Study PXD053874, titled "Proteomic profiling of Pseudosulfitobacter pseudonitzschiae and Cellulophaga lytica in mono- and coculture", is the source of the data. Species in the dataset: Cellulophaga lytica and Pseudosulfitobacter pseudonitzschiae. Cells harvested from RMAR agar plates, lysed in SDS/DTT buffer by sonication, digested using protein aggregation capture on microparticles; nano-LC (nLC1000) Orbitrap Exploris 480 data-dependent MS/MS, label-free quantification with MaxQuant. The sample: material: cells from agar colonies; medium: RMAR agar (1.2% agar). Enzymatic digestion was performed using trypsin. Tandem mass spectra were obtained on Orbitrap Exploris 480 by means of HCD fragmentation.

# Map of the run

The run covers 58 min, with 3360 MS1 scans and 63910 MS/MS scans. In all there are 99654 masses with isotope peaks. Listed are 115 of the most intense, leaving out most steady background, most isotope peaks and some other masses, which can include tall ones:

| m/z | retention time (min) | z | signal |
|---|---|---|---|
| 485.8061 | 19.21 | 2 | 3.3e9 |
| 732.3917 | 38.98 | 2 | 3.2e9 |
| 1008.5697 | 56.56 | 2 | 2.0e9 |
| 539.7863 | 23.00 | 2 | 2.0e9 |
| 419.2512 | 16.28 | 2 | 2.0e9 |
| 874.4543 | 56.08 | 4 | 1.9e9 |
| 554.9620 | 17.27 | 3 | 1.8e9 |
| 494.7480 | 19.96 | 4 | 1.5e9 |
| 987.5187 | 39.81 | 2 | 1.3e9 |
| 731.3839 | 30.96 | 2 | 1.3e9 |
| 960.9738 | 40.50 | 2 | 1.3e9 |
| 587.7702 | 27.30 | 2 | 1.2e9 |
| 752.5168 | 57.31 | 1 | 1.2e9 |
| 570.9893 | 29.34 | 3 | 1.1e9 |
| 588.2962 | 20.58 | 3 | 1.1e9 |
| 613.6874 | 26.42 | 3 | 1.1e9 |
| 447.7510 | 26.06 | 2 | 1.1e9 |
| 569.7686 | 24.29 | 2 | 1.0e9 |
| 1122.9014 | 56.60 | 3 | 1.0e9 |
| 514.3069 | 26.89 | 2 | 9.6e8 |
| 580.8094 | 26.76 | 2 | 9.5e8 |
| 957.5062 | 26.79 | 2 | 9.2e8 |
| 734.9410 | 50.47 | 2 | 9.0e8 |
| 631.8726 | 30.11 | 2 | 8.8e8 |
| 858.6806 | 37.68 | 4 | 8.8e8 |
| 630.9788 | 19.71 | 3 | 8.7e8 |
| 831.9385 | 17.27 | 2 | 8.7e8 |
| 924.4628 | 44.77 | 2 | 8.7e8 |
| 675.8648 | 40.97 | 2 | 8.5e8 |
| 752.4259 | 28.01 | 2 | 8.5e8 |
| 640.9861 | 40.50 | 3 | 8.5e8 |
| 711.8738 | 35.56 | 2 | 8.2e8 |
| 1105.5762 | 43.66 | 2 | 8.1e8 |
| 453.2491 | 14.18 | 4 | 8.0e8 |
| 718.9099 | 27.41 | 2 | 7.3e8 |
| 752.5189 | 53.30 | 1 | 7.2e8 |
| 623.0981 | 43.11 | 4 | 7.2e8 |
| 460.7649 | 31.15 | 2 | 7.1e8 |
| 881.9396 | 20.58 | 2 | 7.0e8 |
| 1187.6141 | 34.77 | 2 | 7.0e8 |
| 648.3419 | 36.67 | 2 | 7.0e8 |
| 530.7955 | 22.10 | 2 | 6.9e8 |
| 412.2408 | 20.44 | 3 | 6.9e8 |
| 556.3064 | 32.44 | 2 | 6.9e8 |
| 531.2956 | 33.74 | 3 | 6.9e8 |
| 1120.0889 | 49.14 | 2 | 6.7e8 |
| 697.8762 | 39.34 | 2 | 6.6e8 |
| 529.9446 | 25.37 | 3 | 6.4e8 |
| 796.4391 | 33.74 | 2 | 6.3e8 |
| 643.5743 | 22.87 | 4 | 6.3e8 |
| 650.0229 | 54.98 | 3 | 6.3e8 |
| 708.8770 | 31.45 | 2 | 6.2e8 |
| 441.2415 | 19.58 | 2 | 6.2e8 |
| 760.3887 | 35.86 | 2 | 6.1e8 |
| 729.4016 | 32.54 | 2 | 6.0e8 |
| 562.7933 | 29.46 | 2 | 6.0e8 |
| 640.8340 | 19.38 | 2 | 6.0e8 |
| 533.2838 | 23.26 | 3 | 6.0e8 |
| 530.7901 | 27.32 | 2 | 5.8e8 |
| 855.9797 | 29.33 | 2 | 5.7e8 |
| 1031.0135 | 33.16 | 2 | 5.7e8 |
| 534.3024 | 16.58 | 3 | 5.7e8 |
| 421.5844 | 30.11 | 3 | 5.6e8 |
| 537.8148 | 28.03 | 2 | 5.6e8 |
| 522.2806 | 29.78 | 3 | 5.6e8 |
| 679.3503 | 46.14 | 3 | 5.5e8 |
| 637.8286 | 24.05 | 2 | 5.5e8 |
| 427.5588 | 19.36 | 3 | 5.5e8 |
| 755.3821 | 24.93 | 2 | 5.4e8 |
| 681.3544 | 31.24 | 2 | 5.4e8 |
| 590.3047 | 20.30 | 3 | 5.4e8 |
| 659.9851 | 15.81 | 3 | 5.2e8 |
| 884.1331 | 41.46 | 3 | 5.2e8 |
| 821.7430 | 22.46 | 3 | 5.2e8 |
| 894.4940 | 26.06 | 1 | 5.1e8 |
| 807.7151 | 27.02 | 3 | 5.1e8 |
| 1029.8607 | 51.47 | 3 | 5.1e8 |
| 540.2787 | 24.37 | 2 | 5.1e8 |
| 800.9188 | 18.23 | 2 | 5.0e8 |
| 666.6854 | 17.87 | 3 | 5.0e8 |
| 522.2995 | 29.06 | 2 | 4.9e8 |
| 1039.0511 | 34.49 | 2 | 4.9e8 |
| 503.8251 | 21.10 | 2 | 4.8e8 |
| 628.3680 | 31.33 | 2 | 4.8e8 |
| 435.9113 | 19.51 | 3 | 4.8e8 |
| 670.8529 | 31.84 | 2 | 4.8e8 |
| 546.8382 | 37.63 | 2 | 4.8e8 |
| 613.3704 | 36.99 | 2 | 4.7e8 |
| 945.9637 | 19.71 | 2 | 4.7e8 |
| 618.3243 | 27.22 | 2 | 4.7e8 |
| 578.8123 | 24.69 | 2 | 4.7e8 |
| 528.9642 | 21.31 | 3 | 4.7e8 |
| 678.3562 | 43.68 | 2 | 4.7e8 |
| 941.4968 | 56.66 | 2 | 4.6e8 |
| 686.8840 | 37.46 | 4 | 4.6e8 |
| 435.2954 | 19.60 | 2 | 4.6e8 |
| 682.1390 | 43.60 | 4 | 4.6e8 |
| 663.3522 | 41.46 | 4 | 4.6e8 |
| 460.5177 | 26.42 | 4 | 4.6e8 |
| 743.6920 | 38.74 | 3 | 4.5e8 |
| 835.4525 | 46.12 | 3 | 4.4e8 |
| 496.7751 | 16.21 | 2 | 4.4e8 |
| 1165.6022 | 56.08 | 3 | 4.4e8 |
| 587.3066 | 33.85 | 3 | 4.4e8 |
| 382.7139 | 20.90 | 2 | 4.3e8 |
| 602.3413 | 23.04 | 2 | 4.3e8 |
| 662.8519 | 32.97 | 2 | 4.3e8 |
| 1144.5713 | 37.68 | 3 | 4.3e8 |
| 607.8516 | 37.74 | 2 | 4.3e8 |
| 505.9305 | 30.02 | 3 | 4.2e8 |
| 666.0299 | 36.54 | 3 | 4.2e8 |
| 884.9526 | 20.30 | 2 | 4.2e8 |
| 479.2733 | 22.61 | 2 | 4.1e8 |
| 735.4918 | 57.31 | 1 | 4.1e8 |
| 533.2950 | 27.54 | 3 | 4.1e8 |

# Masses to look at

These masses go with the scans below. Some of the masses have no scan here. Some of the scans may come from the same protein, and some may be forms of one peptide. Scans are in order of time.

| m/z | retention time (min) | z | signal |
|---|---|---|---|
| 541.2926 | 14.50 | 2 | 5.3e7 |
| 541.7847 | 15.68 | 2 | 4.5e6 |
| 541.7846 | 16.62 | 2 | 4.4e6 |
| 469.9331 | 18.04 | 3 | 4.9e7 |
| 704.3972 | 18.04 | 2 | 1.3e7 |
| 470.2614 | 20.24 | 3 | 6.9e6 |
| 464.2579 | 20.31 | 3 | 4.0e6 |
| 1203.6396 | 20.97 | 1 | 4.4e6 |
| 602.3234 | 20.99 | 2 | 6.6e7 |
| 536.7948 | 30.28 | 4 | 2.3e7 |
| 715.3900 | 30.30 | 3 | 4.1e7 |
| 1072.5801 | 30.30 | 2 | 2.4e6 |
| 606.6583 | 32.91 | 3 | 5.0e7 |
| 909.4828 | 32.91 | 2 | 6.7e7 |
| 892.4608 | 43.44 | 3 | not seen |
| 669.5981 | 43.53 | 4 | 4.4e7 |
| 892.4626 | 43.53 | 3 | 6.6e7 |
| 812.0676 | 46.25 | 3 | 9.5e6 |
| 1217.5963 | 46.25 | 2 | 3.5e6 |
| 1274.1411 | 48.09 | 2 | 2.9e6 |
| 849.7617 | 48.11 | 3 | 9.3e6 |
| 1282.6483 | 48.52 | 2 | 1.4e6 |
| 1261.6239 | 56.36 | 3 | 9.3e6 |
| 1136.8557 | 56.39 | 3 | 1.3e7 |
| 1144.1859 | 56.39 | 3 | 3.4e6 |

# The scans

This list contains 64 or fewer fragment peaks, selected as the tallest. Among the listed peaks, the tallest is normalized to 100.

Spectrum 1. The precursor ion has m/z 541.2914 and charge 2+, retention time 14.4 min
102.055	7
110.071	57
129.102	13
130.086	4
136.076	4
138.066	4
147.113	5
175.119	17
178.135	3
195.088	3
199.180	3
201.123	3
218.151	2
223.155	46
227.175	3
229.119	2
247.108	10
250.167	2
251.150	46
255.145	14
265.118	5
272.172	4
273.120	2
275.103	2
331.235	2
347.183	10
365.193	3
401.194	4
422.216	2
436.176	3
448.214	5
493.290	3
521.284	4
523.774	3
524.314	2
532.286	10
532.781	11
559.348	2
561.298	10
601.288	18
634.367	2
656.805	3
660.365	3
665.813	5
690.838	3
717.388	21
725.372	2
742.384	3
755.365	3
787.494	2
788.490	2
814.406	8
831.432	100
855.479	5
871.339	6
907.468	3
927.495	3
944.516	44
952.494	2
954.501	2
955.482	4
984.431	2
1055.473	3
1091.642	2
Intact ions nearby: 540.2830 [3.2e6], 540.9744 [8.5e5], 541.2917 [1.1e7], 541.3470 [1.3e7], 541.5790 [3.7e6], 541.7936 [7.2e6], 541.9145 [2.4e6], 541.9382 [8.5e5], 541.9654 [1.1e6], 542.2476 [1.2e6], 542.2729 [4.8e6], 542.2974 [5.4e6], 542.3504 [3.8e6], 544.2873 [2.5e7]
ID: HLNGVLSADR, 99%
Protein: Zinc-dependent metalloprotease (Celly_1656, F0RAS4)
Explained peaks: y1 175.119, y4 448.214, y5 561.298, y6 660.365, y7 717.388, y8 831.432, y9 944.516, b2 251.150, b3 365.193, b4 422.216, b5 521.284, b6 634.367, b9 907.468, y2-NH3 273.120, y8-NH3 814.406, y9-NH3 927.495, b3-H2O 347.183, a2 223.155, a5 493.290, prec-H2O^2 532.286, prec-NH3^2 532.781, LS internal 201.123, immonium H 110.071

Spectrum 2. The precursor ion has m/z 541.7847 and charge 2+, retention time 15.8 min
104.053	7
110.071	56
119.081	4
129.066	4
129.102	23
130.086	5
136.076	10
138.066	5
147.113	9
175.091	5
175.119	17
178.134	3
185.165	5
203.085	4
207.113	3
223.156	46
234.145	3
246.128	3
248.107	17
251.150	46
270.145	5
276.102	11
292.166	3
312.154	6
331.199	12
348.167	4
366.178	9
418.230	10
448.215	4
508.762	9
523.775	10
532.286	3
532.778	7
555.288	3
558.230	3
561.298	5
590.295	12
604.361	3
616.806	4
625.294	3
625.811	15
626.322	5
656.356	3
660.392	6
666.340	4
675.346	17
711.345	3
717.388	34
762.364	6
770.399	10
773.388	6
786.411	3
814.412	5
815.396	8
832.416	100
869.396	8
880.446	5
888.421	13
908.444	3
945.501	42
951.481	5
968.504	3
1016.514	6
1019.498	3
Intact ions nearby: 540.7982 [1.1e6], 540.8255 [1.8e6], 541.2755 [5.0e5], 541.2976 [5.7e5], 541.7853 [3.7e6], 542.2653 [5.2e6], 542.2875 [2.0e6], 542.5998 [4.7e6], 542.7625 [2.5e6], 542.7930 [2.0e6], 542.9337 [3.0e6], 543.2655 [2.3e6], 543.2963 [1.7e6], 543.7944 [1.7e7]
Compared with scan 1, this peptide measures about 0.99 Da heavier. Shared peaks include that scan's b2, y1, y4, y5 and y7. Moved by the same mass: that scan's b3 to 366.178, b9 to 908.444, y8 to 832.416, y9 to 945.501.
ID: HLN[+0.9840]GVLSADR, 99%
Protein: Zinc-dependent metalloprotease (Celly_1656, F0RAS4)
Explained peaks: y1 175.119, y4 448.215, y5 561.298, y7 717.388, y8 832.416, y9 945.501, b2 251.150, b3 366.178, b9 908.444, y8-H2O 814.412, y8-NH3 815.396, b3-H2O 348.167, a2 223.156, a9 880.446, prec-H2O^2 532.778, immonium H 110.071

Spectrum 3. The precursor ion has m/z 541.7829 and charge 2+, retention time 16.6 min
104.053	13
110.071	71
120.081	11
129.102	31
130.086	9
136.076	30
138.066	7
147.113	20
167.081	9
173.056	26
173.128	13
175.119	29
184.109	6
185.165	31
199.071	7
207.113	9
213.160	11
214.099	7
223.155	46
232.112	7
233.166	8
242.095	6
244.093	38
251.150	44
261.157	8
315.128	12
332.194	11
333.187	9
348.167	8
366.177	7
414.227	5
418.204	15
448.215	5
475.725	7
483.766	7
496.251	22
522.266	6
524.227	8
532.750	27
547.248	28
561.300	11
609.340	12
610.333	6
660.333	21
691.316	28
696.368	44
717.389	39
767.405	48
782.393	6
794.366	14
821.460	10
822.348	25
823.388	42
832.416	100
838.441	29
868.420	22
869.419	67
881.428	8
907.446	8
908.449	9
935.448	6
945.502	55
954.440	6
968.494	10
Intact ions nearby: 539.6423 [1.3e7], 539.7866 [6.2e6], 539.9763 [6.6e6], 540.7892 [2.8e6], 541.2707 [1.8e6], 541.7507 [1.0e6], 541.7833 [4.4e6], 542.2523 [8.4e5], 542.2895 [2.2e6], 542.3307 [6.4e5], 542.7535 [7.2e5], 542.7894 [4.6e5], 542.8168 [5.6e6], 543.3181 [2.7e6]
The same precursor as scan 2. Shared peaks include that scan's b3, b9, y1, y4, y5, y7, y8 and y9.
ID: HLN[+0.9840]GVLSADR, 99%
Protein: Zinc-dependent metalloprotease (Celly_1656, F0RAS4)
Explained peaks: y1 175.119, y4 448.215, y5 561.300, y7 717.389, y8 832.416, y9 945.502, b2 251.150, b3 366.177, b5 522.266, b9 908.449, b3-H2O 348.167, a2 223.155, immonium H 110.071

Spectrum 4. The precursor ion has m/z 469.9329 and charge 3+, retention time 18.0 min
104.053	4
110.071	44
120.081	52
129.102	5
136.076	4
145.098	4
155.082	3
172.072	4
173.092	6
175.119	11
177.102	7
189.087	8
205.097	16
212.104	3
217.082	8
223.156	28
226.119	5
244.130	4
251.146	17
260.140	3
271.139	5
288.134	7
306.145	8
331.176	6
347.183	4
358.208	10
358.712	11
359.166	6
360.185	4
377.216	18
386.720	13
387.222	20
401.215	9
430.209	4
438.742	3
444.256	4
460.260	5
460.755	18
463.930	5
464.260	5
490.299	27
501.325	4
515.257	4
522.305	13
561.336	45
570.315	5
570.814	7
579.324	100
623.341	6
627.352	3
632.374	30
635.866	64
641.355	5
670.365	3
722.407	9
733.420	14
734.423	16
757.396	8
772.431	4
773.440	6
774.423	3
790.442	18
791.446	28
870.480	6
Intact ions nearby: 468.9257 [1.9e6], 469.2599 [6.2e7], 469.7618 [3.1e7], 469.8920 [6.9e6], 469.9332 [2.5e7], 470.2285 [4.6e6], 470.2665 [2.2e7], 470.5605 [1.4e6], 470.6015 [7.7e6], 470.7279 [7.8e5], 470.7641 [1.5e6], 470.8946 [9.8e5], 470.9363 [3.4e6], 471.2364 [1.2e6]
Compared with scan 1, the neutral mass is about 326.21 Da heavier. Recurring here: that scan's b2 and y1. Shifted by that mass: scan 1's y4 to 774.423 (y7 here).
ID: HLNGVLSADRIGR, 99%
Protein: Zinc-dependent metalloprotease (Celly_1656, F0RAS4)
Explained peaks: y1 175.119, y4 501.325, y7 774.423, y8^2 444.256, y10^2 522.305, y11^2 579.324, y12^2 635.866, b2 251.146, y6-NH3 670.365, y7-NH3 757.396, y8-NH3 870.480, y11-H2O^2 570.315, y11-NH3^2 570.814, y12-NH3^2 627.352, b3-H2O 347.183, a2 223.156, prec-H2O^3 463.930, prec-NH3^3 464.260, NG internal 172.072, NGV internal 271.139, immonium H 110.071
Further peaks fit a co-eluting peptide: FGTAAITTR, 2+, precursor 469.26. Ions: b2 205.097, b3 306.145, y3 377.216, y4 490.299, y5 561.336, y6 632.374, y7 733.420, y8 790.442

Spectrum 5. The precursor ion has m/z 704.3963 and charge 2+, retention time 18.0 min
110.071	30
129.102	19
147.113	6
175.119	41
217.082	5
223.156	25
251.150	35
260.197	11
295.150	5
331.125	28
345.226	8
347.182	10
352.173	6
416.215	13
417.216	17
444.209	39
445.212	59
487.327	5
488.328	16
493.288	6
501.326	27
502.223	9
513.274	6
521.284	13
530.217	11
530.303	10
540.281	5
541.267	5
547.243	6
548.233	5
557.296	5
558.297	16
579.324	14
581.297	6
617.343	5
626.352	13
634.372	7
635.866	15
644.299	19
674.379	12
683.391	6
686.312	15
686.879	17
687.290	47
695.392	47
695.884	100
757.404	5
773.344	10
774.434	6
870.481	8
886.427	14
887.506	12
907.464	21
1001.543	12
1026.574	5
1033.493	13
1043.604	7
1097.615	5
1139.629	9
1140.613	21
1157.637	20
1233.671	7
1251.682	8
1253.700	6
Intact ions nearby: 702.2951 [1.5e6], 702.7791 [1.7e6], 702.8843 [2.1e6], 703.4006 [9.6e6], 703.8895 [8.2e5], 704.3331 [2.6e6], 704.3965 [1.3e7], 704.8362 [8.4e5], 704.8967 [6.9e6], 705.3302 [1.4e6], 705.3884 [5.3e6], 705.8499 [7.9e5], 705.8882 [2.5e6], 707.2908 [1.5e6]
The same neutral mass as scan 4, in a different charge state and at about the same time. The peaks in common include scan 4's b2, y1, y4, y11^2 and y12^2.
ID: HLNGVLSADRIGR, 99%
Protein: Zinc-dependent metalloprotease (Celly_1656, F0RAS4)
Explained peaks: y1 175.119, y3 345.226, y4 501.326, y8 887.506, y10 1043.604, y11 1157.637, y11^2 579.324, y12^2 635.866, b2 251.150, b5 521.284, b6 634.372, b9 907.464, b12 1233.671, b12^2 617.343, y8-NH3 870.481, y10-NH3 1026.574, y11-H2O 1139.629, y11-NH3 1140.613, y12-NH3 1253.700, b3-H2O 347.182, a2 223.156, a5 493.288, prec-H2O^2 695.392, prec-NH3^2 695.884, immonium H 110.071
Further peaks fit a co-eluting peptide: MDKFIEENPER, 2+, precursor 704.33. Ions: y5 644.299, y6 773.344, y7 886.427, y8 1033.493

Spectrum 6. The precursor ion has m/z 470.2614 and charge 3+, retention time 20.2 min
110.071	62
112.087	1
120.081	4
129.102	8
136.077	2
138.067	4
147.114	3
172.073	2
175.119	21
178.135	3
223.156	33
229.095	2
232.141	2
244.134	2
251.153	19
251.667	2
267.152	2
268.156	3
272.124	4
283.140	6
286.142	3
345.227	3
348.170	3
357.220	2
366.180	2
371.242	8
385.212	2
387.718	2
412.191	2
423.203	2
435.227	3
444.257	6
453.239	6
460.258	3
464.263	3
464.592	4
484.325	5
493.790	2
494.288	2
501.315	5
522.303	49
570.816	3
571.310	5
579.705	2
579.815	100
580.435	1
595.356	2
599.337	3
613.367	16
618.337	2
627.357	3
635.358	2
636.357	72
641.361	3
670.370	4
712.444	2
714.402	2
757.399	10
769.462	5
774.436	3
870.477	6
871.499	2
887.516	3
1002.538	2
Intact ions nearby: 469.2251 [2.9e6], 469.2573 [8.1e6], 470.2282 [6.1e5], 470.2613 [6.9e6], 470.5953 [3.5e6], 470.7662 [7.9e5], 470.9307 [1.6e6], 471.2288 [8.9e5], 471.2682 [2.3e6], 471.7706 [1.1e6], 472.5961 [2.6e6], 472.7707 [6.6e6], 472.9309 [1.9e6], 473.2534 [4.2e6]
Against scan 5, this peptide measures about 0.98 Da heavier. Shared peaks include that scan's b2, y1, y3 and y8. Moved by the same mass, divided by the ion's charge: that scan's b6 to 635.358, y11^2 to 579.815, y12^2 to 636.357.
ID: HLN[+0.9840]GVLSADRIGR, 99%
Protein: Zinc-dependent metalloprotease (Celly_1656, F0RAS4)
Explained peaks: y1 175.119, y2 232.141, y3 345.227, y7 774.436, y7^2 387.718, y8 887.516, y8^2 444.257, y9^2 493.790, y10^2 522.303, y11^2 579.815, y12^2 636.357, b2 251.153, b3 366.180, b4 423.203, b6 635.358, y5-NH3 599.337, y6-NH3 670.370, y7-NH3 757.399, y8-NH3 870.477, y11-H2O^2 570.816, y11-NH3^2 571.310, y12-H2O^2 627.357, b3-H2O 348.170, b6-NH3 618.337, a2 223.156, prec-H2O^3 464.263, prec-NH3^3 464.592, N[+0.9840]GV internal 272.124, LN[+0.9840]G internal 286.142, LN[+0.9840]GV internal 385.212, immonium H 110.071, immonium R-NH3 112.087

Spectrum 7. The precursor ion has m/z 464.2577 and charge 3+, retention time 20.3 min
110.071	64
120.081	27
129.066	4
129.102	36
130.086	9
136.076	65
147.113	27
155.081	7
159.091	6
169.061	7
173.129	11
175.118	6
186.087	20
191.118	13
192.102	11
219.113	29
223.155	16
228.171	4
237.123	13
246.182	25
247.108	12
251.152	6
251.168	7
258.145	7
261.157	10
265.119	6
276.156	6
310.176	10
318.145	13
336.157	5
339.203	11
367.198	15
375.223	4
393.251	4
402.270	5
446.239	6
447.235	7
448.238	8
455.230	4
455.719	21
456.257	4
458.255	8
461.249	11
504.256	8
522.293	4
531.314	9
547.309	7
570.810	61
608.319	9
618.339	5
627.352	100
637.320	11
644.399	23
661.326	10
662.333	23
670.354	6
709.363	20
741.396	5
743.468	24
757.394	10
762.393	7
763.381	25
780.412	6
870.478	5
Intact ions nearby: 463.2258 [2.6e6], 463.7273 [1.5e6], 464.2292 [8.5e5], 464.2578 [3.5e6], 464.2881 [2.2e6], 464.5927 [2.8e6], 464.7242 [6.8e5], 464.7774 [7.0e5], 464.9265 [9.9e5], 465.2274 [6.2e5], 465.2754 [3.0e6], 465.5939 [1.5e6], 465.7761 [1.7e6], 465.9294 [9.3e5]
Against scan 4, this peptide measures about 17.03 Da lighter. The peaks in common include that scan's b2, y1 and y10^2. Shifted by that mass, divided by the ion's charge: that scan's y11^2 to 570.810, y12^2 to 627.352.
ID: HLN[-17.0265]GVLSADRIGR, 85%; or another sequence or form, 15%
Protein: Zinc-dependent metalloprotease (Celly_1656, F0RAS4)
Explained peaks: y1 175.118, y4^2 251.168, y10^2 522.293, y11^2 570.810, y12^2 627.352, b2 251.152, b5 504.256, y6-NH3 670.354, y8-NH3 870.478, y12-H2O^2 618.339, b8-H2O 757.394, a2 223.155, prec-H2O^3 458.255, LN[-17.0265]GV internal 367.198, ADRI internal 456.257, immonium H 110.071

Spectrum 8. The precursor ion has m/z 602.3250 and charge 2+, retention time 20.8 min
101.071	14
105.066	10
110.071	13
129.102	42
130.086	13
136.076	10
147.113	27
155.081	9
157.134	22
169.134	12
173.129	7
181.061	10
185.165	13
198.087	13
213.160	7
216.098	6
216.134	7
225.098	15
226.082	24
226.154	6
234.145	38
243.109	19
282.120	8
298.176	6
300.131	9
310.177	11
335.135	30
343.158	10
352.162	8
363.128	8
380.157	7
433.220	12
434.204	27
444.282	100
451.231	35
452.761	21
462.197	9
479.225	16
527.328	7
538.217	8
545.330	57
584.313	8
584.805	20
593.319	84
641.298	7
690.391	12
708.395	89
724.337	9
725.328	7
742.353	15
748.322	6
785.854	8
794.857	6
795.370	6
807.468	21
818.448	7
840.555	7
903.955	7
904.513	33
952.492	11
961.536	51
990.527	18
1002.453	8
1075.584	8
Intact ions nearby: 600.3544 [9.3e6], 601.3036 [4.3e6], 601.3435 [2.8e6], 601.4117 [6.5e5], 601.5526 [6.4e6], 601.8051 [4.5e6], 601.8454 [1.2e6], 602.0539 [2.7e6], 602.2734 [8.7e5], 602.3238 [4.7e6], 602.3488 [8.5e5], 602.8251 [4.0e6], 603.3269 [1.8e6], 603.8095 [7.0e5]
ID: QNGPVYTPLSK, 99%
Protein: Zinc-dependent metalloprotease (Celly_1656, F0RAS4)
Explained peaks: y1 147.113, y2 234.145, y4 444.282, y5 545.330, y6 708.395, y7 807.468, y8 904.513, y8^2 452.761, y9 961.536, y10 1075.584, b2 243.109, b3 300.131, y1-H2O 129.102, y1-NH3 130.086, y2-H2O 216.134, b2-H2O 225.098, b2-NH3 226.082, b3-H2O 282.120, b4-NH3 380.157, b5-NH3 479.225, b7-H2O 742.353, b9-H2O 952.492, a1 101.071, prec-H2O^2 593.319, GP internal 155.081, PLS internal 298.176, immonium Y 136.076

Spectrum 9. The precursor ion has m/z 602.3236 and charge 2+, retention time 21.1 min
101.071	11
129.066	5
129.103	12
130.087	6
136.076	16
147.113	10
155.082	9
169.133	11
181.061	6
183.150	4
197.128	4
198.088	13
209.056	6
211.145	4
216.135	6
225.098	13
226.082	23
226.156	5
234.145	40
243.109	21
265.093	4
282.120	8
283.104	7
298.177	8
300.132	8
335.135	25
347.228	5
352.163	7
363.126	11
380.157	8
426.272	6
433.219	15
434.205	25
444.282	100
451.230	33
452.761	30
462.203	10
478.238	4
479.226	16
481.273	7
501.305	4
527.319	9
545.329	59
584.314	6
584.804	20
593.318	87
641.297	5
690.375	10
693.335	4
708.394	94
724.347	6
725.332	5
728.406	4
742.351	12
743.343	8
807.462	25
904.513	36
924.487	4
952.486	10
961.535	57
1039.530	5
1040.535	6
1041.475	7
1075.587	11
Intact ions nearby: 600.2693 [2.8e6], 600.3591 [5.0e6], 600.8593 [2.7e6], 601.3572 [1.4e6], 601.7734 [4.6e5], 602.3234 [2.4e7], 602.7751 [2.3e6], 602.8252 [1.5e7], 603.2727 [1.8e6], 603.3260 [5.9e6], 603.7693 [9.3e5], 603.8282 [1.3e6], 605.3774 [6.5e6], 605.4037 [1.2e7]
The same precursor as scan 8 and at about the same time. Shared peaks include scan 8's y4, y5, y6, y7, y8, y8^2, y9 and y10.
ID: QNGPVYTPLSK, 99%
Protein: Zinc-dependent metalloprotease (Celly_1656, F0RAS4)
Explained peaks: y1 147.113, y2 234.145, y3 347.228, y4 444.282, y5 545.329, y6 708.394, y7 807.462, y8 904.513, y8^2 452.761, y9 961.535, y9^2 481.273, y10 1075.587, b2 243.109, b3 300.132, y1-H2O 129.103, y1-NH3 130.087, y2-H2O 216.135, y4-H2O 426.272, y5-H2O 527.319, b2-H2O 225.098, b2-NH3 226.082, b3-H2O 282.120, b3-NH3 283.104, b4-NH3 380.157, b5-H2O 478.238, b5-NH3 479.226, b7-H2O 742.351, b7-NH3 743.343, b9-H2O 952.486, b10-H2O 1039.530, a1 101.071, prec-H2O^2 593.318, GP internal 155.082, PV-CO internal 169.133, PL-CO internal 183.150, PV internal 197.128, PL internal 211.145, PLS internal 298.177, immonium Y 136.076, b10-H2O+i 1040.535

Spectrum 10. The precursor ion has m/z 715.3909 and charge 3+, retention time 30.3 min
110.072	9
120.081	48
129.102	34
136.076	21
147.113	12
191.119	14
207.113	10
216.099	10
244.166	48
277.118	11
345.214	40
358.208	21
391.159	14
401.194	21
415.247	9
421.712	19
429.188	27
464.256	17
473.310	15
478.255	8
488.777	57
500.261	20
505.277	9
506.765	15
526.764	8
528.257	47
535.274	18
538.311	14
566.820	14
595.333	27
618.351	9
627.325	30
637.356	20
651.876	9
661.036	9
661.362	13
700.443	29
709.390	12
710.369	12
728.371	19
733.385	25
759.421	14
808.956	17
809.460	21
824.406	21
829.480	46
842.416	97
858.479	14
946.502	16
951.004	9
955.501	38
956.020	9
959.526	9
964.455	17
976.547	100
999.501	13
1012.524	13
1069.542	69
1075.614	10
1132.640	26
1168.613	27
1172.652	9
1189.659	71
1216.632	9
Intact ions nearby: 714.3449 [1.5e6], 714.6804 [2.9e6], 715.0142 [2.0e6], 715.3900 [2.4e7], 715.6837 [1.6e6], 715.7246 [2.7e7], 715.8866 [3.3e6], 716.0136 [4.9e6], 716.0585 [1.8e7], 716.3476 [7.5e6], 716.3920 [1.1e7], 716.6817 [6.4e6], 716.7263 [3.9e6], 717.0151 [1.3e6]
ID: YAGHVVTNIGGVFENLKTPK, 99%
Protein: Zinc-dependent metalloprotease (Celly_1656, F0RAS4)
Explained peaks: y1 147.113, y2 244.166, y3 345.214, y4 473.310, y6 700.443, y7 829.480, y7^2 415.247, y8 976.547, y8^2 488.777, y9 1075.614, y9^2 538.311, y10 1132.640, y10^2 566.820, y11 1189.659, y11^2 595.333, y12^2 651.876, y14^2 759.421, y15^2 808.956, y17^3 618.351, y18^3 637.356, y19^3 661.036, b4 429.188, b5 528.257, b6 627.325, b7 728.371, b8 842.416, b8^2 421.712, b9 955.501, b9^2 478.255, b10 1012.524, b10^2 506.765, b11 1069.542, b11^2 535.274, b12 1168.613, b18^2 951.004, y1-H2O 129.102, y8-NH3 959.526, b7-H2O 710.369, b8-H2O 824.406, b11-NH3^2 526.764, a2 207.113, a4 401.194, a5 500.261, prec-H2O^3 709.390, TN internal 216.099, FE internal 277.118, FEN internal 391.159, immonium H 110.072, immonium F 120.081, immonium Y 136.076, y15^2+i 809.460

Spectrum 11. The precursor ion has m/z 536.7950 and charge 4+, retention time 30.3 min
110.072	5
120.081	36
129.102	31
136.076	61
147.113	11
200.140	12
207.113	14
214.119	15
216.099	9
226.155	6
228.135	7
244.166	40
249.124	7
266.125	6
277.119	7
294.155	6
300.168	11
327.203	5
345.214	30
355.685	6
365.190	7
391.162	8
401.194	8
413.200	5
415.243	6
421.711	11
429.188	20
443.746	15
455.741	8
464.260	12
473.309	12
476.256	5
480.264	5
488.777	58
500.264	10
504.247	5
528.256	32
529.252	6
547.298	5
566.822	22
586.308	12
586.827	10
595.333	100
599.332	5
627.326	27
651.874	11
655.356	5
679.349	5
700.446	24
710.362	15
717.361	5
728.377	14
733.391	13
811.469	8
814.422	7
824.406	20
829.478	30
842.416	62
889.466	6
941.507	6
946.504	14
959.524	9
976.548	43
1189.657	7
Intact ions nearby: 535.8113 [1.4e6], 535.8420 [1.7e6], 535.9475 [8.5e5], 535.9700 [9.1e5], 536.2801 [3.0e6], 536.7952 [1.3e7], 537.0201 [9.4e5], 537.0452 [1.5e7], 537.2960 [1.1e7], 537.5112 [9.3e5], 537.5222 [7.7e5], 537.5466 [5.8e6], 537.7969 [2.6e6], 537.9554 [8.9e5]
Same neutral mass as scan 10, at another charge and at about the same time. Shared peaks include that scan's y7, y7^2, y8, y8^2, y10^2, y11, y11^2 and y12^2.
ID: YAGHVVTNIGGVFENLKTPK, 99%
Protein: Zinc-dependent metalloprotease (Celly_1656, F0RAS4)
Explained peaks: y1 147.113, y2 244.166, y3 345.214, y4 473.309, y7 829.478, y7^2 415.243, y8 976.548, y8^2 488.777, y10^2 566.822, y11 1189.657, y11^2 595.333, y12^2 651.874, b4 429.188, b5 528.256, b6 627.326, b7 728.377, b8 842.416, b8^2 421.711, y1-H2O 129.102, y2-H2O 226.155, y3-H2O 327.203, y7-H2O 811.469, y8-NH3 959.524, y8-NH3^2 480.264, b7-H2O 710.362, b7-H2O^2 355.685, b8-H2O 824.406, b8-NH3^2 413.200, a2 207.113, a4 401.194, a5 500.264, a6 599.332, a8 814.422, NI-CO internal 200.140, GGV internal 214.119, TN internal 216.099, NI internal 228.135, FE-CO internal 249.124, AGH internal 266.125, FE internal 277.119, GHV internal 294.155, AGHV internal 365.190, FEN internal 391.162, FENL internal 504.247, immonium H 110.072, immonium F 120.081, immonium Y 136.076

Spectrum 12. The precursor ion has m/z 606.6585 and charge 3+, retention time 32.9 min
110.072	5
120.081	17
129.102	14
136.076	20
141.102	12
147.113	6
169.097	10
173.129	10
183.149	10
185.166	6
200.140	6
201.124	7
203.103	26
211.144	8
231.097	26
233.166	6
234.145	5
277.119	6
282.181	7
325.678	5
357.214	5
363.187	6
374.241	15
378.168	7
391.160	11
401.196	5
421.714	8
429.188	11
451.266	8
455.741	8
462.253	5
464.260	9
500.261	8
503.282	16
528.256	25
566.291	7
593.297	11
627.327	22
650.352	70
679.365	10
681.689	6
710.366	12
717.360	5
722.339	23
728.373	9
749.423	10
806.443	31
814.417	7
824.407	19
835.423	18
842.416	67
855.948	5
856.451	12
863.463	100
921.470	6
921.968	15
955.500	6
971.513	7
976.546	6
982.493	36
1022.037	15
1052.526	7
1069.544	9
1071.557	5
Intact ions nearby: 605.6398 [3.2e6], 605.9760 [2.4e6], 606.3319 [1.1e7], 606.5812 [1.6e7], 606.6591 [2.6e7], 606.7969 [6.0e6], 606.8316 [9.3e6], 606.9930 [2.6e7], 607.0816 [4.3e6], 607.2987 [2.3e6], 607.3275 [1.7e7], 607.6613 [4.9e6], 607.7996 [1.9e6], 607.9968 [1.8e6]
Against scan 10, the neutral mass is about 326.20 Da lighter. Shared peaks include that scan's b5, b6, b7, b8, b8^2, b9, b11 and y1. Shifted by that mass, divided by the ion's charge: that scan's y6 to 374.241 (y3 here), y7 to 503.282 (y4 here), y8 to 650.352 (y5 here), y8^2 to 325.678 (y5^2 here), y9 to 749.423 (y6 here).
ID: YAGHVVTNIGGVFENLK, 99%
Protein: Zinc-dependent metalloprotease (Celly_1656, F0RAS4)
Explained peaks: y1 147.113, y3 374.241, y4 503.282, y5 650.352, y5^2 325.678, y6 749.423, y7 806.443, y8 863.463, y9 976.546, b4 429.188, b5 528.256, b6 627.327, b7 728.373, b8 842.416, b8^2 421.714, b9 955.500, b11 1069.544, y1-H2O 129.102, y3-NH3 357.214, b7-H2O 710.366, b8-H2O 824.407, b11-NH3 1052.526, a4 401.196, a5 500.261, a8 814.417, VT-CO internal 173.129, VT internal 201.124, FE internal 277.119, FEN internal 391.160, immonium H 110.072, immonium F 120.081, immonium Y 136.076

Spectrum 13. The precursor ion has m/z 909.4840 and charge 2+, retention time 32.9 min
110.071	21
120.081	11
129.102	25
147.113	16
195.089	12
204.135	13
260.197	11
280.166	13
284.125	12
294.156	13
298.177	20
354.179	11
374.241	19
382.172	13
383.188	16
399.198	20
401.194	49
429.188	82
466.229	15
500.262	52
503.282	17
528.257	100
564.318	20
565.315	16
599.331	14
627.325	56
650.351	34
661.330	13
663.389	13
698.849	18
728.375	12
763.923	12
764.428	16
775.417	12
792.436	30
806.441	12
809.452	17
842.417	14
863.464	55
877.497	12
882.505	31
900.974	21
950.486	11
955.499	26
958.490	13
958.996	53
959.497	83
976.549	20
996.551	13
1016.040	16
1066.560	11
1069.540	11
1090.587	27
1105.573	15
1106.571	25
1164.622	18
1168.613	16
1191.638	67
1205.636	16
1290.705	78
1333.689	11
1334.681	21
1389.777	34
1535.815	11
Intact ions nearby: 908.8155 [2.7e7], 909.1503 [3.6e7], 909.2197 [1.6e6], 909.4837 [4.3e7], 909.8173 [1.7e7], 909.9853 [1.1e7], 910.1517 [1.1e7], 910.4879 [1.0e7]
Same neutral mass as scan 12, at another charge and at about the same time. Recurring here: scan 12's b11, y1, y3, y4, y5, y7, y8 and y9.
ID: YAGHVVTNIGGVFENLK, 99%
Protein: Zinc-dependent metalloprotease (Celly_1656, F0RAS4)
Explained peaks: y1 147.113, y2 260.197, y3 374.241, y4 503.282, y5 650.351, y7 806.441, y8 863.464, y9 976.549, y10 1090.587, y11 1191.638, y12 1290.705, y13 1389.777, y14^2 763.923, y15^2 792.436, b4 429.188, b5 528.257, b6 627.325, b7 728.375, b8 842.417, b9 955.499, b11 1069.540, b12 1168.613, y1-H2O 129.102, a4 401.194, a5 500.262, a6 599.331, prec-NH3^2 900.974, GH internal 195.089, GHV internal 294.156, immonium H 110.071, immonium F 120.081, y14^2+i 764.428
Further peaks fit a co-eluting peptide: IGNNPVTIPEGVTVEVNDNVVTMKGK, 3+, precursor 908.82. Ions: y2 204.135, b4 399.198, y5 564.318, y6 663.389, b8 809.452, y10 1105.573

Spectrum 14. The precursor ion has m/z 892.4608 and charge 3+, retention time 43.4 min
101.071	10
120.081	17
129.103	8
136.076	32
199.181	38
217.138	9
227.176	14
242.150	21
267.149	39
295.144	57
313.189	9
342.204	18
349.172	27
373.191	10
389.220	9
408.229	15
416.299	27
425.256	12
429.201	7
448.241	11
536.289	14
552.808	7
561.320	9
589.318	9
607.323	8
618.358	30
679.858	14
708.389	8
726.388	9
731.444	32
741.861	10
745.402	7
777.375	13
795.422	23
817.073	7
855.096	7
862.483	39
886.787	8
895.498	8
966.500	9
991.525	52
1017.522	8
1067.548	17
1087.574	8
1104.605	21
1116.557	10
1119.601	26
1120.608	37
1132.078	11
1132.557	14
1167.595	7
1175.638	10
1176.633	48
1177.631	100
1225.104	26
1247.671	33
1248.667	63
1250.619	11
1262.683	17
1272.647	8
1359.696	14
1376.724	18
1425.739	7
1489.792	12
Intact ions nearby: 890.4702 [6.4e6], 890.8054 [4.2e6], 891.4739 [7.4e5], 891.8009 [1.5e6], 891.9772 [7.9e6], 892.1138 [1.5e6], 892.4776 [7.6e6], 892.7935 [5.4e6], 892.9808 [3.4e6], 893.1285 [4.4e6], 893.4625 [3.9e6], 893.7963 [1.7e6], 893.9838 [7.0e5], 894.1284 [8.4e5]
ID: LLDAETTNKTYYSALEMLSDLRK, 99%
Protein: Zinc-dependent metalloprotease (Celly_1656, F0RAS4)
Explained peaks: y3 416.299, y5 618.358, y6 731.444, y7 862.483, y8 991.525, y9 1104.605, y9^2 552.808, y10 1175.638, y11 1262.683, y12 1425.739, y16^2 966.500, y18^2 1067.548, y19^2 1132.078, y20^2 1167.595, y21^2 1225.104, y21^3 817.073, b2 227.176, b3 342.204, b10 1087.574, b11 1250.619, y1-H2O 129.103, y22-H2O^2 1272.647, b13-H2O^2 741.861, b14-H2O^2 777.375, a2 199.181, prec-NH3^3 886.787, LDAE internal 429.201, immonium Y 136.076

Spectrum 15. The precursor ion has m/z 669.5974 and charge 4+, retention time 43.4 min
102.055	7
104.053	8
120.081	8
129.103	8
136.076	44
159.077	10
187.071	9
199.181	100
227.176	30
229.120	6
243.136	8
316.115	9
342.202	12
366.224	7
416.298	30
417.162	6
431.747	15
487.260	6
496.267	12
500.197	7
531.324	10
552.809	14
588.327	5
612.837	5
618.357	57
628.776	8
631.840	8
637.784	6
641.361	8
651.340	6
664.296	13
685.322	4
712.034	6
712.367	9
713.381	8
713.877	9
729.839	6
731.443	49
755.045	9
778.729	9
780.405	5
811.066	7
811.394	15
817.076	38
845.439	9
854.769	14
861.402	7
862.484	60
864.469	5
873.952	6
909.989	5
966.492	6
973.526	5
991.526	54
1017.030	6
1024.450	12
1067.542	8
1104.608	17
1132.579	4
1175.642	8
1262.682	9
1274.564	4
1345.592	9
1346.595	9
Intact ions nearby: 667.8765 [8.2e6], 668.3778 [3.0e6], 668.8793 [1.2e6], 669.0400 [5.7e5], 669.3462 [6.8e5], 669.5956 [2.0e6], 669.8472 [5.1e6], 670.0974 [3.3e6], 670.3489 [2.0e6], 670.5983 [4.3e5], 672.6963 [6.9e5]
Same neutral mass as scan 14, in a different charge state and at about the same time. The peaks in common include scan 14's y8, y9, y9^2, y10, y11, y16^2, y18^2 and y21^3.
ID: LLDAETTNKTYYSALEMLSDLRK, 99%
Protein: Zinc-dependent metalloprotease (Celly_1656, F0RAS4)
Explained peaks: y3 416.298, y4 531.324, y5 618.357, y6 731.443, y6^2 366.224, y7 862.484, y7^2 431.747, y8 991.526, y8^2 496.267, y9 1104.608, y9^2 552.809, y10 1175.642, y10^2 588.327, y11 1262.682, y11^2 631.840, y12^2 713.381, y14^2 845.439, y16^2 966.492, y17^2 1017.030, y18^2 1067.542, y18^3 712.034, y19^3 755.045, y20^3 778.729, y21^3 817.076, y22^3 854.769, b2 227.176, b3 342.202, y1-H2O 129.103, y8-H2O 973.526, y8-H2O^2 487.260, a2 199.181, SA internal 159.077, DA internal 187.071, LD internal 229.120, LE internal 243.136, DAE internal 316.115, DAET internal 417.162, immonium E 102.055, immonium M 104.053, immonium Y 136.076, y18^3+i 712.367, y12^2+i 713.877

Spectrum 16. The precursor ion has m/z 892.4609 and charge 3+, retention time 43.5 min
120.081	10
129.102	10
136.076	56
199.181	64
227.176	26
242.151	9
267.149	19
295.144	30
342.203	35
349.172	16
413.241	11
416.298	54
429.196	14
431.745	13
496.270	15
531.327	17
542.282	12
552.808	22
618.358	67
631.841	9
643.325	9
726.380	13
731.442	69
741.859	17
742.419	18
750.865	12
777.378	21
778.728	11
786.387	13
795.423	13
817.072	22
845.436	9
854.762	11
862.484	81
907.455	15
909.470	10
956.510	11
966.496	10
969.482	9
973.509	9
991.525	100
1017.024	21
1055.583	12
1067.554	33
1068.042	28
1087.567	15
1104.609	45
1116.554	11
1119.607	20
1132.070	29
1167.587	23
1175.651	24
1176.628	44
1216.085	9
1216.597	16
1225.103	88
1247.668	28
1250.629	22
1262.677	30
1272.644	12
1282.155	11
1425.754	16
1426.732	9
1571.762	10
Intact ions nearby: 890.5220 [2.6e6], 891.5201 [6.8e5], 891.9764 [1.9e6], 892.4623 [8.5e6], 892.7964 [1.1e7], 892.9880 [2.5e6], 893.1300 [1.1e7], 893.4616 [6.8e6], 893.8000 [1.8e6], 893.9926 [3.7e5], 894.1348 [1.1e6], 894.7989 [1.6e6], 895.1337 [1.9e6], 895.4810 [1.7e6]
The same precursor as scan 14 and at about the same time. Recurring here: scan 14's y11, y12, y16^2, y18^2, y19^2, y20^2, y21^2 and y21^3.
ID: LLDAETTNKTYYSALEMLSDLRK, 99%
Protein: Zinc-dependent metalloprotease (Celly_1656, F0RAS4)
Explained peaks: y3 416.298, y4 531.327, y5 618.358, y6 731.442, y7 862.484, y7^2 431.745, y8 991.525, y8^2 496.270, y9 1104.609, y9^2 552.808, y10 1175.651, y11 1262.677, y11^2 631.841, y12 1425.754, y14^2 845.436, y15^2 909.470, y16^2 966.496, y17^2 1017.024, y18^2 1067.554, y19^2 1132.070, y20^2 1167.587, y20^3 778.728, y21^2 1225.103, y21^3 817.072, y22^3 854.762, b2 227.176, b3 342.203, b4 413.241, b5 542.282, b6 643.325, b10 1087.567, b11 1250.629, b13^2 750.865, b14 1571.762, b14^2 786.387, b16^2 907.455, y1-H2O 129.102, y8-H2O 973.509, y21-H2O^2 1216.085, y21-NH3^2 1216.597, y22-H2O^2 1272.644, b9-NH3 969.482, b13-H2O^2 741.859, b14-H2O^2 777.378, a2 199.181, LDAE internal 429.196, immonium Y 136.076

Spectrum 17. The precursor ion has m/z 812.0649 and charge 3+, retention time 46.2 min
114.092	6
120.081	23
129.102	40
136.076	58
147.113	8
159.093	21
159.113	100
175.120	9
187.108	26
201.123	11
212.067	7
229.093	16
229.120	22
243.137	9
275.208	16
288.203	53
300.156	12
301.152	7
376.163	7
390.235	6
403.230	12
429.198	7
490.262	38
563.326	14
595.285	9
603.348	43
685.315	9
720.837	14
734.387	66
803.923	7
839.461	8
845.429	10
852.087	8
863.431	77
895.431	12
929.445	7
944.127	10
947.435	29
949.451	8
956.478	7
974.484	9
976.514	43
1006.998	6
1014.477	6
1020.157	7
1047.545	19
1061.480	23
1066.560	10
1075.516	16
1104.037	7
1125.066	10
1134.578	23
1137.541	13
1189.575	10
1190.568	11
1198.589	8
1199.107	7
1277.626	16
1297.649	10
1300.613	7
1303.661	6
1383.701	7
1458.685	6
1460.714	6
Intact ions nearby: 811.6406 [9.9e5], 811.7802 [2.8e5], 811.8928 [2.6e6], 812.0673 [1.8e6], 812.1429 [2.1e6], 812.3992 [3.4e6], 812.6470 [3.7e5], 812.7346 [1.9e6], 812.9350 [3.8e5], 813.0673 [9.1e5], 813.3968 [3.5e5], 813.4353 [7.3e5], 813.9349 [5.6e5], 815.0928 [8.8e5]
ID: LDAETTNKTYYSALEMLSDLR, 99%
Protein: Zinc-dependent metalloprotease (Celly_1656, F0RAS4)
Explained peaks: y1 175.120, y2 288.203, y3 403.230, y4 490.262, y5 603.348, y6 734.387, y7 863.431, y8 976.514, y9 1047.545, y10 1134.578, y11 1297.649, y12 1460.714, y14^2 845.429, b2 229.120, b3 300.156, b4 429.198, b9 974.484, b10 1137.541, b11 1300.613, b13 1458.685, b9-H2O 956.478, b12-H2O^2 685.315, b13-H2O^2 720.837, a2 201.123, immonium Y 136.076

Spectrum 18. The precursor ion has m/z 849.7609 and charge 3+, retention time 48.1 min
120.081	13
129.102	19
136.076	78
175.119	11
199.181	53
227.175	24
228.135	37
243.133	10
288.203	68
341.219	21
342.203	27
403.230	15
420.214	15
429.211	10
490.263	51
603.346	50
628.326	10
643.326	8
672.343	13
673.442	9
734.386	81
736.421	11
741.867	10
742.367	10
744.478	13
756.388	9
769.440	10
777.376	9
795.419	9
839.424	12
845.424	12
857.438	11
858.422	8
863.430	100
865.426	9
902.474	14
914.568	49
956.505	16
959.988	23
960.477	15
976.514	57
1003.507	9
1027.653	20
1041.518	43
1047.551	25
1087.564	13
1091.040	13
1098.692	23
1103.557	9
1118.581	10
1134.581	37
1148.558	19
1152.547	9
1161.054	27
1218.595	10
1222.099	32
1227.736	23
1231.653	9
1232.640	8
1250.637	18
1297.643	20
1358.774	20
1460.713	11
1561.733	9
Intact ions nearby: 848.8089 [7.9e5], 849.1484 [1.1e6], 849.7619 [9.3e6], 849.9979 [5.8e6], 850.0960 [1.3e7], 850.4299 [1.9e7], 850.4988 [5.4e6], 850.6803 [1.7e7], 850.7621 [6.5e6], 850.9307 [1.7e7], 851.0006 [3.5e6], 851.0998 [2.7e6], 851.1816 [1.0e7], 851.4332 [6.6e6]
Against scan 17, this peptide measures about 113.09 Da heavier. The peaks in common include scan 17's y6, y7, y8, y9, y10, y11, y12 and y14^2. Moved by the same mass: that scan's b2 to 342.203 (b3 here), b9 to 1087.564 (b10 here), b10 to 1250.637 (b11 here).
ID: LLDAETTNKTYYSALEMLSDLR, 99%
Protein: Zinc-dependent metalloprotease (Celly_1656, F0RAS4)
Explained peaks: y1 175.119, y2 288.203, y3 403.230, y4 490.263, y5 603.346, y6 734.386, y7 863.430, y8 976.514, y9 1047.551, y10 1134.581, y11 1297.643, y12 1460.713, y14^2 845.424, y17^2 1003.507, y20^2 1161.054, b2 227.175, b3 342.203, b6 643.326, b8 858.422, b10 1087.564, b11 1250.637, y20-NH3^2 1152.547, b14-H2O^2 777.376, a2 199.181, LE internal 243.133, immonium Y 136.076
Further peaks fit a co-eluting peptide: INIMEALGLAGDLKIK, 2+, precursor 850.00. Ions: b2 228.135, b3 341.219, b6 672.343, y9 914.568, y10 1027.653, y11 1098.692, y12 1227.736, y13 1358.774

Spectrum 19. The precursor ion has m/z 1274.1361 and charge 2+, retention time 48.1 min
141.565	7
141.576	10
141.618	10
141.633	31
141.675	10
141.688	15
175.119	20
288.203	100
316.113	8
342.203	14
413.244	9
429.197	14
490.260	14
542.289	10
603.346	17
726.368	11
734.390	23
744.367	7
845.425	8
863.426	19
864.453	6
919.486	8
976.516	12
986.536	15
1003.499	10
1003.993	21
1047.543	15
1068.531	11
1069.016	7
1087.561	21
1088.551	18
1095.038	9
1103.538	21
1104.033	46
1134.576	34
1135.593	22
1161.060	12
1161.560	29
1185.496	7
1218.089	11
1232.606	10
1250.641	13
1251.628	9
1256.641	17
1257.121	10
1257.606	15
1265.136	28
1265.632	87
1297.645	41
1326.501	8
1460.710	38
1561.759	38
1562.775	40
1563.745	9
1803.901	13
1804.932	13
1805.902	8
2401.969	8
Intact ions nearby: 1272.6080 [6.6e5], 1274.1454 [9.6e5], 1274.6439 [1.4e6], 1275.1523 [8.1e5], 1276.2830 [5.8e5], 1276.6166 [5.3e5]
Same neutral mass as scan 18, in a different charge state and at about the same time. Shared peaks include that scan's y8, y9, y10, y11, y12, y14^2, y17^2 and y20^2.
ID: LLDAETTNKTYYSALEMLSDLR, 99%
Protein: Zinc-dependent metalloprotease (Celly_1656, F0RAS4)
Explained peaks: y1 175.119, y2 288.203, y4 490.260, y5 603.346, y6 734.390, y7 863.426, y8 976.516, y9 1047.543, y10 1134.576, y11 1297.645, y12 1460.710, y13 1561.759, y14^2 845.425, y15 1803.901, y17^2 1003.499, y19^2 1103.538, y20^2 1161.060, b3 342.203, b4 413.244, b5 542.289, b7 744.367, b10 1087.561, b11 1250.641, y19-NH3^2 1095.038, b7-H2O 726.368, b11-H2O 1232.606, prec-H2O^2 1265.136, prec-NH3^2 1265.632, DAE internal 316.113, LDAE internal 429.197, y17^2+i 1003.993, y19^2+i 1104.033, y20^2+i 1161.560, y13+i 1562.775

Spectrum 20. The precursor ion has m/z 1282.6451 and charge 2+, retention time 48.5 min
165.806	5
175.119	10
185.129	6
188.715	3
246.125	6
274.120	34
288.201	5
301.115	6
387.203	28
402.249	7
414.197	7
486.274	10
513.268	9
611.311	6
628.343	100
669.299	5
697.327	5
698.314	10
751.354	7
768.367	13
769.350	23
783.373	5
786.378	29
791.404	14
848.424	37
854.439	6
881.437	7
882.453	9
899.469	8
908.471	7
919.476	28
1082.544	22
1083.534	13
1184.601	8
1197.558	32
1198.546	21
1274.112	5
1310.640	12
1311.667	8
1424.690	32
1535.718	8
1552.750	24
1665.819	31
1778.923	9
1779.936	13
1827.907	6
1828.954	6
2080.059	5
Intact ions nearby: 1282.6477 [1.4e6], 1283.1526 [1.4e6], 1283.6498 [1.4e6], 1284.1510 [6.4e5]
ID: SWLVDNAILQNIDYAGYPENLR, 99%
Protein: Zinc-dependent metalloprotease (Celly_1656, F0RAS4)
Explained peaks: y1 175.119, y2 288.201, y3 402.249, y5 628.343, y6 791.404, y7 848.424, y8 919.476, y9 1082.544, y10 1197.558, y11 1310.640, y12 1424.690, y13 1552.750, y14 1665.819, y15 1778.923, b2 274.120, b3 387.203, b4 486.274, b7 786.378, b8 899.469, y5-NH3 611.311, y13-NH3 1535.718, b6-H2O 697.327, b6-NH3 698.314, b7-H2O 768.367, b7-NH3 769.350, a2 246.125, prec-NH3^2 1274.112, AI internal 185.129, DNA internal 301.115, DNAI internal 414.197, y15+i 1779.936

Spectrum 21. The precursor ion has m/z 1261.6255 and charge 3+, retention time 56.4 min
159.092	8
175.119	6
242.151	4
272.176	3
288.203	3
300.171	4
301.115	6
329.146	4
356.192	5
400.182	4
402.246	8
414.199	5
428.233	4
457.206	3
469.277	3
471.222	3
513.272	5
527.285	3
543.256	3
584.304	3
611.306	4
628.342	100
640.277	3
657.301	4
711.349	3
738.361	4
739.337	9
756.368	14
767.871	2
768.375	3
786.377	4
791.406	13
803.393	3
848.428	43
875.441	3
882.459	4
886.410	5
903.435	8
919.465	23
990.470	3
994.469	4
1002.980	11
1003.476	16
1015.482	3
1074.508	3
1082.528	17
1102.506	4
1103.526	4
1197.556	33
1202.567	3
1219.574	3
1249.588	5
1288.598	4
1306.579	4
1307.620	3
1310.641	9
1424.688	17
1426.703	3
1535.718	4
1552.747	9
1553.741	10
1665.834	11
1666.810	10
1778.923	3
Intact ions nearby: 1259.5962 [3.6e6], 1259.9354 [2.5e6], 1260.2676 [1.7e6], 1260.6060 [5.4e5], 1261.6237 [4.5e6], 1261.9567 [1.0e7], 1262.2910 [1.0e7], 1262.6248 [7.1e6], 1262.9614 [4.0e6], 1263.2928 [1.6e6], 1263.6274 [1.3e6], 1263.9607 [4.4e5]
Relative to scan 20, the neutral mass is about 1218.58 Da heavier. Shared peaks include scan 20's y8, y9, y10, y11, y12, y13, y14 and y15.
ID: WLQDNVFSTQSWLVDNAILQNIDYAGYPENLR, 99%
Protein: Zinc-dependent metalloprotease (Celly_1656, F0RAS4)
Explained peaks: y1 175.119, y2 288.203, y3 402.246, y5 628.342, y6 791.406, y7 848.428, y8 919.465, y9 1082.528, y10 1197.556, y11 1310.641, y12 1424.688, y13 1552.747, y14 1665.834, y15 1778.923, b2 300.171, b3 428.233, b4 543.256, b5 657.301, b6 756.368, b7 903.435, b8 990.470, b10 1219.574, y13-NH3 1535.718, y13-H2O^2 767.871, b5-NH3 640.277, b6-H2O 738.361, b6-NH3 739.337, b7-NH3 886.410, b11-H2O 1288.598, a2 272.176, a7 875.441, LQ internal 242.151, DNA internal 301.115, DNV internal 329.146, LQN internal 356.192, VDNA internal 400.182, DNAI internal 414.199, QDNV internal 457.206, ILQN internal 469.277, LQDN internal 471.222, immonium W 159.092, y13-H2O^2+i 768.375, y13+i 1553.741

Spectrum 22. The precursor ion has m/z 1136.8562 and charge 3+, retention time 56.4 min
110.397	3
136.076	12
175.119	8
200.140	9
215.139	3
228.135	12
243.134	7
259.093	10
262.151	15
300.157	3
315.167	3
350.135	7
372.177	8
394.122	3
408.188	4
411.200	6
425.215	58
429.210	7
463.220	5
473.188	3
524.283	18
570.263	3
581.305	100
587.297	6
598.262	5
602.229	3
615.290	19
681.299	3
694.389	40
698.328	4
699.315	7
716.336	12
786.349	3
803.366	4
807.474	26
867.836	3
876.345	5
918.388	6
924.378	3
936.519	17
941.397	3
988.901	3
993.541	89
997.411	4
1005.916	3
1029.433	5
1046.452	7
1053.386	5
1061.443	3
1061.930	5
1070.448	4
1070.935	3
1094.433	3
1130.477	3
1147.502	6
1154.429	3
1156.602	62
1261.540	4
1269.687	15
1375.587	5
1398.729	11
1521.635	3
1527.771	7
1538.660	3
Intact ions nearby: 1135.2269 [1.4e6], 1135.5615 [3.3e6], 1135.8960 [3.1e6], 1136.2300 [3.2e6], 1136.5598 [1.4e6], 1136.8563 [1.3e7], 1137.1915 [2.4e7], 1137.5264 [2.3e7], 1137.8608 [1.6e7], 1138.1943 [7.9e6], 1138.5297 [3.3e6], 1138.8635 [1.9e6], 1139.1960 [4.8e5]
ID: NLSNWTSDQTNNYDDLEELYGELLGVYSR, 99%
Protein: Zinc-dependent metalloprotease (Celly_1656, F0RAS4)
Explained peaks: y1 175.119, y2 262.151, y3 425.215, y4 524.283, y5 581.305, y6 694.389, y7 807.474, y8 936.519, y9 993.541, y10 1156.602, y11 1269.687, y12 1398.729, y13 1527.771, b2 228.135, b3 315.167, b4 429.210, b5 615.290, b6 716.336, b7 803.366, b8 918.388, b9 1046.452, b10 1147.502, b11 1261.540, b12 1375.587, b13 1538.660, y3-NH3 408.188, b4-H2O 411.200, b5-NH3 598.262, b6-H2O 698.328, b6-NH3 699.315, b7-NH3 786.349, b9-NH3 1029.433, b10-NH3 1130.477, b13-NH3 1521.635, a2 200.140, a5 587.297, LE-CO internal 215.139, LE internal 243.134, EE internal 259.093, GEL internal 300.157, YGE internal 350.135, LEE internal 372.177, YDD internal 394.122, ELYG internal 463.220, DDLE internal 473.188, immonium Y 136.076

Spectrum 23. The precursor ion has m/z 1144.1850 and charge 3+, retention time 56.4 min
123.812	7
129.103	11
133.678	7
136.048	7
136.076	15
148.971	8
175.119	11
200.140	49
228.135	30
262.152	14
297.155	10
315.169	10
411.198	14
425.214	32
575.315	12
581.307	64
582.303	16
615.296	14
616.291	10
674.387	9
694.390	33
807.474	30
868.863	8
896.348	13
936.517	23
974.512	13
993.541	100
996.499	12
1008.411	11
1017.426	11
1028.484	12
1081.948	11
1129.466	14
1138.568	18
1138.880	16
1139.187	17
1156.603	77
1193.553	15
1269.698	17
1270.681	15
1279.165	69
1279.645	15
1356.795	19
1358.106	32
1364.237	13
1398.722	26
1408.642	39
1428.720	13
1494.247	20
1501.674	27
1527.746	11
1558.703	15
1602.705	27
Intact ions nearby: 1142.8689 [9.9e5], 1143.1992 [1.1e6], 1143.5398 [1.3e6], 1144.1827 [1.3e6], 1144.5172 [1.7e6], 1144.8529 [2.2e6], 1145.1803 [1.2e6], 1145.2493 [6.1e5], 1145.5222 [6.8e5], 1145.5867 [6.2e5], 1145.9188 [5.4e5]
Against scan 22, this peptide measures about 21.99 Da heavier. The peaks in common include scan 22's y5, y6, y7, y8, y9, y10, y11 and y12.
ID: NLSNWTSDQTNNYDDLEELYGELLGVYSR plus a sodium ion in place of a proton (+21.982 Da), site not determined, 90%
Protein: Zinc-dependent metalloprotease (Celly_1656, F0RAS4)
Explained peaks: y1 175.119, y2 262.152, y3 425.214, y5 581.307, y6 694.390, y7 807.474, y8 936.517, y9 993.541, y10 1156.603, y11 1269.698, y12 1398.722, y17^2 1028.484, y23^2 1358.106, y24^2 1408.642, y25^2 1501.674, y26^2 1558.703, b2 228.135, b3 315.169, b5 615.296, b3-H2O 297.155, b4-H2O 411.198, a2 200.140, immonium Y 136.076

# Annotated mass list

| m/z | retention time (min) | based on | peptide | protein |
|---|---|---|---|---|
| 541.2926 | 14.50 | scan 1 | HLNGVLSADR | Zinc-dependent metalloprotease (F0RAS4) |
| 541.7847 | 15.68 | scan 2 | HLN[+0.9840]GVLSADR | Zinc-dependent metalloprotease (F0RAS4) |
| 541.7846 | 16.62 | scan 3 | HLN[+0.9840]GVLSADR | Zinc-dependent metalloprotease (F0RAS4) |
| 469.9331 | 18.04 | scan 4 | HLNGVLSADRIGR | Zinc-dependent metalloprotease (F0RAS4) |
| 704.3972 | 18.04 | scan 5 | HLNGVLSADRIGR | Zinc-dependent metalloprotease (F0RAS4) |
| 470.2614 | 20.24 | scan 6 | HLN[+0.9840]GVLSADRIGR | Zinc-dependent metalloprotease (F0RAS4) |
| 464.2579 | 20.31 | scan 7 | HLN[-17.0265]GVLSADRIGR | Zinc-dependent metalloprotease (F0RAS4) |
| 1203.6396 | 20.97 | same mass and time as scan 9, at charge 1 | QNGPVYTPLSK | Zinc-dependent metalloprotease (F0RAS4) |
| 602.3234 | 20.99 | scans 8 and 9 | QNGPVYTPLSK | Zinc-dependent metalloprotease (F0RAS4) |
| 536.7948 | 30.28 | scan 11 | YAGHVVTNIGGVFENLKTPK | Zinc-dependent metalloprotease (F0RAS4) |
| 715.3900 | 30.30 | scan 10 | YAGHVVTNIGGVFENLKTPK | Zinc-dependent metalloprotease (F0RAS4) |
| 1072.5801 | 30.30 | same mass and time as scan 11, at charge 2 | YAGHVVTNIGGVFENLKTPK | Zinc-dependent metalloprotease (F0RAS4) |
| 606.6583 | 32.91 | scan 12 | YAGHVVTNIGGVFENLK | Zinc-dependent metalloprotease (F0RAS4) |
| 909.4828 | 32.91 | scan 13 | YAGHVVTNIGGVFENLK | Zinc-dependent metalloprotease (F0RAS4) |
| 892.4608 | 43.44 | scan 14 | LLDAETTNKTYYSALEMLSDLRK | Zinc-dependent metalloprotease (F0RAS4) |
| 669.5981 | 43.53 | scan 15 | LLDAETTNKTYYSALEMLSDLRK | Zinc-dependent metalloprotease (F0RAS4) |
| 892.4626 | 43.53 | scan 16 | LLDAETTNKTYYSALEMLSDLRK | Zinc-dependent metalloprotease (F0RAS4) |
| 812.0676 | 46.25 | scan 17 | LDAETTNKTYYSALEMLSDLR | Zinc-dependent metalloprotease (F0RAS4) |
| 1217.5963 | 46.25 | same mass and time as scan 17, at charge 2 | LDAETTNKTYYSALEMLSDLR | Zinc-dependent metalloprotease (F0RAS4) |
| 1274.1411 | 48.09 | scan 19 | LLDAETTNKTYYSALEMLSDLR | Zinc-dependent metalloprotease (F0RAS4) |
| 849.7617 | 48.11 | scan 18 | LLDAETTNKTYYSALEMLSDLR | Zinc-dependent metalloprotease (F0RAS4) |
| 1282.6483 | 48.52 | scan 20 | SWLVDNAILQNIDYAGYPENLR | Zinc-dependent metalloprotease (F0RAS4) |
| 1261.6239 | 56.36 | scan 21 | WLQDNVFSTQSWLVDNAILQNIDYAGYPENLR | Zinc-dependent metalloprotease (F0RAS4) |
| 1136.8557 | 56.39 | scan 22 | NLSNWTSDQTNNYDDLEELYGELLGVYSR | Zinc-dependent metalloprotease (F0RAS4) |
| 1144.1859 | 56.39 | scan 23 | NLSNWTSDQTNNYDDLEELYGELLGVYSR, carrying a sodium ion in place of a proton (+21.982 Da) at an undetermined site | Zinc-dependent metalloprotease (F0RAS4) |

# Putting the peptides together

- Scans 1, 2, 3, 4, 5, 6, 7, 8, 9, 10, 11, 12, 13, 14, 15, 16, 17, 18, 19, 20, 21, 22 and 23: 11 peptides of Zinc-dependent metalloprotease (Celly_1656, F0RAS4). These scans cover residues 585-644, 653-684 and 690-725 of its 818 residues.